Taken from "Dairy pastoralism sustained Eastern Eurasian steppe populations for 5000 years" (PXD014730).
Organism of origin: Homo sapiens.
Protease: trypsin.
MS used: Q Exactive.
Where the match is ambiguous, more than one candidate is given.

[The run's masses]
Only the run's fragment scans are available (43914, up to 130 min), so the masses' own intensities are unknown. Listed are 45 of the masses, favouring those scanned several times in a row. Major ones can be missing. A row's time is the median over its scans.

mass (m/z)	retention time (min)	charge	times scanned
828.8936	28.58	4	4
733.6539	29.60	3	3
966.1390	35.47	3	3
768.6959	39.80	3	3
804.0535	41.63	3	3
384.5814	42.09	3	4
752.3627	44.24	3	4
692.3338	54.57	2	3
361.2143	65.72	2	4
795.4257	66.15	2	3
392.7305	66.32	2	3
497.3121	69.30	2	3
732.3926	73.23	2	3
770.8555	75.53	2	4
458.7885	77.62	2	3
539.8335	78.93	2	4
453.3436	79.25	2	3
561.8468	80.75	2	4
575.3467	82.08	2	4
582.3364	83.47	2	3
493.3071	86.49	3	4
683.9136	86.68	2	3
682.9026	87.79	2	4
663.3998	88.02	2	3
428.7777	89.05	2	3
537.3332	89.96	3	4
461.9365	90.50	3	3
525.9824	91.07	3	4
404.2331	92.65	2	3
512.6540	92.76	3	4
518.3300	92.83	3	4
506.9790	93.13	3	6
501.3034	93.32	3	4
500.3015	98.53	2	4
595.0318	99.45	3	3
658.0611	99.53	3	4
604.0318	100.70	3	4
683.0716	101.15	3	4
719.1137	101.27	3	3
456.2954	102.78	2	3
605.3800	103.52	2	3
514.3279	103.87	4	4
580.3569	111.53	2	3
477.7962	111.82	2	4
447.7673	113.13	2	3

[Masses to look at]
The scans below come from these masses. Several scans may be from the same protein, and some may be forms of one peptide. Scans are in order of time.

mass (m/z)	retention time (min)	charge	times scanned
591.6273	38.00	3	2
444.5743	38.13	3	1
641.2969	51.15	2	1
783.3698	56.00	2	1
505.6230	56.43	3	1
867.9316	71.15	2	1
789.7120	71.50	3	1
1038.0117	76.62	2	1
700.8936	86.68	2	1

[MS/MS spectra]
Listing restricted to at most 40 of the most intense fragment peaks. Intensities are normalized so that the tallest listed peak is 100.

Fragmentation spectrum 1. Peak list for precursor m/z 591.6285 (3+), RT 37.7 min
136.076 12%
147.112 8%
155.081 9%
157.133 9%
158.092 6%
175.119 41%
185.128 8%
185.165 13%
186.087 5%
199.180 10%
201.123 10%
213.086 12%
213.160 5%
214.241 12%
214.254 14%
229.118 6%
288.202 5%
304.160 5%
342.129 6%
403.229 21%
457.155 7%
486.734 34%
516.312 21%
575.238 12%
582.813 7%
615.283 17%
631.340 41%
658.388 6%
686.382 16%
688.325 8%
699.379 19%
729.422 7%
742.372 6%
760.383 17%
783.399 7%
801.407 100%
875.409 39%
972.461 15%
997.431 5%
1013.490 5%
Plausible peptides:
- IIRSSEDPN[+0.9840]EDIVER, probability 99%
Protein: Immunoglobulin J chain (JCHAIN, P01591)
Marked peaks:
136.076 12% ?
147.112 8% ?
155.081 9% ?
157.133 9% ?
158.092 6% y(1)-17
175.119 41% y(1)
185.128 8% ?
185.165 13% internal IV-28
186.087 5% ?
199.180 10% a(2)
201.123 10% internal DI-28
213.086 12% internal DP
213.160 5% internal IV
214.241 12% ?
214.254 14% ?
229.118 6% internal DI
288.202 5% ?
304.160 5% y(2)
342.129 6% internal EDP
403.229 21% y(3)
457.155 7% internal EDPN[+0.9840]
486.734 34% y(8)^2
516.312 21% y(4)
575.238 12% ?
582.813 7% ?
615.283 17% ?
631.340 41% y(5)
658.388 6% a(6)
686.382 16% b(6)
688.325 8% ?
699.379 19% ?
729.422 7% ?
742.372 6% y(6)-18
760.383 17% y(6)
783.399 7% b(7)-18
801.407 100% b(7)
875.409 39% y(7)
972.461 15% y(8)
997.431 5% ?
1013.490 5% b(9)

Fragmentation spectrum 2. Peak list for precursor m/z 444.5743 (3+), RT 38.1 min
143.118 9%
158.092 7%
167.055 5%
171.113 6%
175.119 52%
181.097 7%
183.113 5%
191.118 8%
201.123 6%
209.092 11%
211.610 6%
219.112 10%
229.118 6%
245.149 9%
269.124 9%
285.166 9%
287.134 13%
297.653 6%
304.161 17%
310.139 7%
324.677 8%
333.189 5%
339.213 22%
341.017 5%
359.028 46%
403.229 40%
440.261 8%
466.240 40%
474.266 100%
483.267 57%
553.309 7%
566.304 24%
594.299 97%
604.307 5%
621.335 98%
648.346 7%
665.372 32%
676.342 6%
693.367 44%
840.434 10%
Plausible peptides:
- EPTRQVFAVQ[+0.9840]R, probability 99%
Protein: Neutrophil elastase (ELANE, P08246)
Marked peaks:
143.118 9% internal AV-28
158.092 7% y(1)-17
167.055 5% ?
171.113 6% internal AV
175.119 52% y(1)
181.097 7% ?
183.113 5% ?
191.118 8% internal FA-28
201.123 6% internal VQ[+0.9840]-28
209.092 11% b(2)-18
211.610 6% ?
219.112 10% internal FA
229.118 6% internal VQ[+0.9840]
245.149 9% ?
269.124 9% ?
285.166 9% internal RQ
287.134 13% y(2)-17
297.653 6% b(5)-18^2
304.161 17% y(2)
310.139 7% b(3)-18
324.677 8% ?
333.189 5% ?
339.213 22% ?
341.017 5% ?
359.028 46% ?
403.229 40% y(3)
440.261 8% ?
466.240 40% b(4)-18
474.266 100% y(4)
483.267 57% internal PTRQ
553.309 7% y(9)^2
566.304 24% ?
594.299 97% b(5)-18
604.307 5% y(5)-17
621.335 98% y(5)
648.346 7% ?
665.372 32% ?
676.342 6% ?
693.367 44% b(6)-18
840.434 10% b(7)-18

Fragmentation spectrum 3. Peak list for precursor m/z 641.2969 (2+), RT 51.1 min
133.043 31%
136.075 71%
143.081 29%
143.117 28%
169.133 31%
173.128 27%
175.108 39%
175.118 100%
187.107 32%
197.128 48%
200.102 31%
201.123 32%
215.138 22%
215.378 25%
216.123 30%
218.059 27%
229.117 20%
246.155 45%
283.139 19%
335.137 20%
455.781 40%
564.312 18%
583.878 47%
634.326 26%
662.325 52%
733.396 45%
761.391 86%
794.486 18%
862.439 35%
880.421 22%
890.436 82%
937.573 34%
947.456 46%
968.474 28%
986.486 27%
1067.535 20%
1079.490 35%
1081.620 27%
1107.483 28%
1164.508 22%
Plausible peptides:
- DVRQYVQ[+0.9840]GC[+57.0215]GV, probability 99%
Protein: Lysozyme C (LYZ, P61626)
Marked peaks:
133.043 31% imm(C(cam))
136.075 71% imm(Y)
143.081 29% ?
143.117 28% ?
169.133 31% ?
173.128 27% ?
175.108 39% y(2)
175.118 100% ?
187.107 32% a(2)
197.128 48% ?
200.102 31% ?
201.123 32% ?
215.138 22% ?
215.378 25% ?
216.123 30% ?
218.059 27% ?
229.117 20% ?
246.155 45% ?
283.139 19% ?
335.137 20% y(3)
455.781 40% ?
564.312 18% ?
583.878 47% ?
634.326 26% a(5)
662.325 52% b(5)
733.396 45% a(6)
761.391 86% b(6)
794.486 18% ?
862.439 35% a(7)
880.421 22% ?
890.436 82% b(7)
937.573 34% ?
947.456 46% b(8)
968.474 28% ?
986.486 27% ?
1067.535 20% ?
1079.490 35% a(9)
1081.620 27% ?
1107.483 28% b(9)
1164.508 22% b(10)

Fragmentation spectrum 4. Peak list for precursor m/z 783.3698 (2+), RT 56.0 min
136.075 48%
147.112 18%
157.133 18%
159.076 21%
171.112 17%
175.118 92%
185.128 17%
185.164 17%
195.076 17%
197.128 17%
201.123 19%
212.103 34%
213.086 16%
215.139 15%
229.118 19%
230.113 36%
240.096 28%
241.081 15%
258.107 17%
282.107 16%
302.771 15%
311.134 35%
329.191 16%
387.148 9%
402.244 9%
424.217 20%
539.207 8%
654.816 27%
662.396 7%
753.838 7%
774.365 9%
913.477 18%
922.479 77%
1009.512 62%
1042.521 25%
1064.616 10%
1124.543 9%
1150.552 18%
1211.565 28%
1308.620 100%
Plausible peptides:
- QEPSDSP[+15.9949]M[+15.9949]FIINR, probability 90%
Protein: Desmoglein-1 (DSG1, Q02413), a common contaminant
Marked peaks:
136.075 48% ?
147.112 18% ?
157.133 18% ?
159.076 21% ?
171.112 17% ?
175.118 92% y(1)
185.128 17% ?
185.164 17% ?
195.076 17% ?
197.128 17% ?
201.123 19% ?
212.103 34% ?
213.086 16% ?
215.139 15% ?
229.118 19% ?
230.113 36% a(2)
240.096 28% b(2)-18
241.081 15% b(2)-17
258.107 17% b(2)
282.107 16% ?
302.771 15% ?
311.134 35% ?
329.191 16% ?
387.148 9% internal PSDS
402.244 9% y(3)
424.217 20% ?
539.207 8% b(5)-18
654.816 27% y(11)^2
662.396 7% y(5)
753.838 7% ?
774.365 9% precursor-18^2
913.477 18% ?
922.479 77% y(7)
1009.512 62% y(8)
1042.521 25% ?
1064.616 10% ?
1124.543 9% y(9)
1150.552 18% ?
1211.565 28% y(10)
1308.620 100% y(11)

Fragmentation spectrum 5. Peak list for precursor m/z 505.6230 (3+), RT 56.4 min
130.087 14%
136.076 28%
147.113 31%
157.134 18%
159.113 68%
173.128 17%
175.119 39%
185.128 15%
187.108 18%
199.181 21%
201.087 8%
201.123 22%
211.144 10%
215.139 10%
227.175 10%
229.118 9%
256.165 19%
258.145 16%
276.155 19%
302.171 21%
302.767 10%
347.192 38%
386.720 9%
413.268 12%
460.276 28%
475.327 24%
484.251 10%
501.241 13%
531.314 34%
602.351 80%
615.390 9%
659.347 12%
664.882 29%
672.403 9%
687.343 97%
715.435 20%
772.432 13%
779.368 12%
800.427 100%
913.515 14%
Plausible peptides:
- KEVNDTLLVNELK, probability 75%
Protein: Periostin (POSTN, Q15063), if the peptide is right
Marked peaks:
130.087 14% y(1)-17
136.076 28% ?
147.113 31% y(1)
157.134 18% ?
159.113 68% ?
173.128 17% ?
175.119 39% ?
185.128 15% ?
187.108 18% ?
199.181 21% ?
201.087 8% ?
201.123 22% ?
211.144 10% ?
215.139 10% ?
227.175 10% ?
229.118 9% ?
256.165 19% ?
258.145 16% b(2)
276.155 19% ?
302.171 21% ?
302.767 10% ?
347.192 38% ?
386.720 9% ?
413.268 12% ?
460.276 28% ?
475.327 24% ?
484.251 10% ?
501.241 13% ?
531.314 34% ?
602.351 80% y(5)
615.390 9% ?
659.347 12% ?
664.882 29% ?
672.403 9% ?
687.343 97% ?
715.435 20% y(6)
772.432 13% ?
779.368 12% ?
800.427 100% b(7)
913.515 14% ?

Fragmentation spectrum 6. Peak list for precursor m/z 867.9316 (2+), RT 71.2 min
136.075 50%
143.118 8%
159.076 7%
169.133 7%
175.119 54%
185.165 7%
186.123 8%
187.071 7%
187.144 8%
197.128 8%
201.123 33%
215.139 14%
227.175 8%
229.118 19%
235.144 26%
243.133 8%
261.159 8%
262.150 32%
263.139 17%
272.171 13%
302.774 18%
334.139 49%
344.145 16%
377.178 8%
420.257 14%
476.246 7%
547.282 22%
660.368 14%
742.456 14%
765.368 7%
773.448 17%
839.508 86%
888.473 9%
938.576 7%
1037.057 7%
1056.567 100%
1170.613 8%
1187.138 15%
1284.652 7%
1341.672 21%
Plausible peptides:
- YVMGNNPADLLAVDSR, probability 99%
Protein: Desmoglein-1 (DSG1, Q02413), a common contaminant
Marked peaks:
136.075 50% imm(Y)
143.118 8% ?
159.076 7% internal AD-28
169.133 7% ?
175.119 54% y(1)
185.165 7% ?
186.123 8% ?
187.071 7% internal AD
187.144 8% ?
197.128 8% ?
201.123 33% internal DL-28
215.139 14% ?
227.175 8% internal LL
229.118 19% internal DL
235.144 26% a(2)
243.133 8% ?
261.159 8% ?
262.150 32% y(2)
263.139 17% b(2)
272.171 13% ?
302.774 18% ?
334.139 49% ?
344.145 16% ?
377.178 8% y(3)
420.257 14% ?
476.246 7% y(4)
547.282 22% y(5)
660.368 14% y(6)
742.456 14% ?
765.368 7% ?
773.448 17% y(7)
839.508 86% ?
888.473 9% y(8)
938.576 7% ?
1037.057 7% ?
1056.567 100% y(10)
1170.613 8% y(11)
1187.138 15% ?
1284.652 7% y(12)
1341.672 21% y(13)

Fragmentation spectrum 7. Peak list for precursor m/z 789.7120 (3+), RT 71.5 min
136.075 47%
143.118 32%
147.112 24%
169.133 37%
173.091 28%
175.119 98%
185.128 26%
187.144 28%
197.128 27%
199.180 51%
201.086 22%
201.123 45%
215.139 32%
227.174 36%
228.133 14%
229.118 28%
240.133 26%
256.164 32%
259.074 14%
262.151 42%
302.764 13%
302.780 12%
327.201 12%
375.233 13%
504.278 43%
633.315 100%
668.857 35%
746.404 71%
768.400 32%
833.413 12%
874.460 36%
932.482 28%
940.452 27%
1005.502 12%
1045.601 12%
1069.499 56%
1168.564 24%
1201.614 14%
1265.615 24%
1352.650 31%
Plausible peptides:
- AALAAFNAQN[+0.9840]N[+0.9840]GSNFQLEEISR, probability 20%
- AALAAFN[+0.9840]AQNN[+0.9840]GSNFQLEEISR, probability 20%
- AALAAFNAQ[+0.9840]NN[+0.9840]GSNFQLEEISR, probability 15%
- AALAAFNAQNN[+0.9840]GSN[+0.9840]FQLEEISR, probability 10%
Same sequence; the site is what is uncertain.
Protein: Alpha-2-HS-glycoprotein (AHSG, P02765), if the peptide is right
Marked peaks, assuming the first:
136.075 47% ?
143.118 32% ?
147.112 24% ?
169.133 37% ?
173.091 28% ?
175.119 98% y(1)
185.128 26% ?
187.144 28% ?
197.128 27% ?
199.180 51% ?
201.086 22% ?
201.123 45% ?
215.139 32% ?
227.174 36% ?
228.133 14% ?
229.118 28% ?
240.133 26% ?
256.164 32% b(3)
259.074 14% ?
262.151 42% y(2)
302.764 13% ?
302.780 12% ?
327.201 12% b(4)
375.233 13% y(3)
504.278 43% y(4)
633.315 100% y(5)
668.857 35% ?
746.404 71% y(6)
768.400 32% ?
833.413 12% ?
874.460 36% y(7)
932.482 28% ?
940.452 27% ?
1005.502 12% ?
1045.601 12% ?
1069.499 56% ?
1168.564 24% ?
1201.614 14% ?
1265.615 24% ?
1352.650 31% ?

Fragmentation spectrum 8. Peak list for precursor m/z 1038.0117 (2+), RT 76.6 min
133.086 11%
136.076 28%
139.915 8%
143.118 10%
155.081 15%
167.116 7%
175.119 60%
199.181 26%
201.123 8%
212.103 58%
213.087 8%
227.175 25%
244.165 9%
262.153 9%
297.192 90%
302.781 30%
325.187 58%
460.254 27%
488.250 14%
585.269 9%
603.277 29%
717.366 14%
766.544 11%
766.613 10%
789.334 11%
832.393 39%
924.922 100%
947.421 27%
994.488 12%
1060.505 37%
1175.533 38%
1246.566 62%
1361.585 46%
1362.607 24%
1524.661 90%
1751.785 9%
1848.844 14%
Plausible peptides:
- IIPGGIYN[+0.9840]ADLN[+0.9840]DEWVQR, probability 99%
Protein: Cystatin-SN (CST1, P01037)
Marked peaks:
133.086 11% ?
136.076 28% imm(Y)
139.915 8% ?
143.118 10% ?
155.081 15% internal PG
167.116 7% ?
175.119 60% y(1)
199.181 26% a(2)
201.123 8% ?
212.103 58% internal PGG
213.087 8% ?
227.175 25% b(2)
244.165 9% ?
262.153 9% ?
297.192 90% ?
302.781 30% ?
325.187 58% internal IPGG
460.254 27% ?
488.250 14% internal PGGIY
585.269 9% ?
603.277 29% internal PGGIYN[+0.9840]
717.366 14% y(5)
766.544 11% ?
766.613 10% ?
789.334 11% ?
832.393 39% y(6)
924.922 100% y(16)^2
947.421 27% y(7)
994.488 12% ?
1060.505 37% y(8)
1175.533 38% y(9)
1246.566 62% y(10)
1361.585 46% y(11)
1362.607 24% ?
1524.661 90% y(12)
1751.785 9% y(15)
1848.844 14% y(16)

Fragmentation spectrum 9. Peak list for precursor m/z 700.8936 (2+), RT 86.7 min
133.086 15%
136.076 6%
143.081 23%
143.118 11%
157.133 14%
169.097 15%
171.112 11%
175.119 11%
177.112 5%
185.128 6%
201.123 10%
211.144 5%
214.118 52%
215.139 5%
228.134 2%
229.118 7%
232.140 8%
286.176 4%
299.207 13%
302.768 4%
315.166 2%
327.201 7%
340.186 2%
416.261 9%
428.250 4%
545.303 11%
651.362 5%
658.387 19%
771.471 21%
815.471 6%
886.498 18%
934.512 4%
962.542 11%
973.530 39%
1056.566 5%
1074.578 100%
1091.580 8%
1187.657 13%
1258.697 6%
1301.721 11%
Plausible peptides:
- AAAITSDILEALGR, probability 99%
Protein: Periostin (POSTN, Q15063)
Marked peaks:
133.086 15% ?
136.076 6% ?
143.081 23% b(2)
143.118 11% internal LG-28
157.133 14% internal AI-28
169.097 15% ?
171.112 11% internal LG
175.119 11% y(1)
177.112 5% ?
185.128 6% internal AI
201.123 10% internal DI-28
211.144 5% ?
214.118 52% b(3)
215.139 5% internal IT
228.134 2% ?
229.118 7% internal DI
232.140 8% y(2)
286.176 4% internal AIT
299.207 13% a(4)
302.768 4% ?
315.166 2% ?
327.201 7% b(4)
340.186 2% ?
416.261 9% y(4)
428.250 4% b(5)
545.303 11% y(5)
651.362 5% ?
658.387 19% y(6)
771.471 21% y(7)
815.471 6% ?
886.498 18% y(8)
934.512 4% ?
962.542 11% ?
973.530 39% y(9)
1056.566 5% ?
1074.578 100% y(10)
1091.580 8% ?
1187.657 13% y(11)
1258.697 6% y(12)
1301.721 11% ?

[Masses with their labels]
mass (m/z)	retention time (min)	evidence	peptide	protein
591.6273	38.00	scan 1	IIRSSEDPN[+0.9840]EDIVER	JCHAIN
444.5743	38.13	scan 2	EPTRQVFAVQ[+0.9840]R	ELANE
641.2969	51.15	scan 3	DVRQYVQ[+0.9840]GC[+57.0215]GV	LYZ
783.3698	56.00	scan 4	QEPSDSP[+15.9949]M[+15.9949]FIINR	DSG1, a contaminant
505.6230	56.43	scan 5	KEVNDTLLVNELK (uncertain)	POSTN, if the peptide is right
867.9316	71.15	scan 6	YVMGNNPADLLAVDSR	DSG1, a contaminant
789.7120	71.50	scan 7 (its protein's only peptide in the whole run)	AALAAFNAQN[+0.9840]N[+0.9840]GSNFQLEEISR (only a guess)	AHSG, if the peptide is right (rests on one peptide)
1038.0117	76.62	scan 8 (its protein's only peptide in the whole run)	IIPGGIYN[+0.9840]ADLN[+0.9840]DEWVQR	CST1 (rests on one peptide)
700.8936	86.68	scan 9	AAAITSDILEALGR	POSTN

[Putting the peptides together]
- Scans 4 and 6: 2 peptides of Desmoglein-1 (DSG1, Q02413), a common contaminant. These scans cover residues 201-213 and 423-438 of its 1049 residues.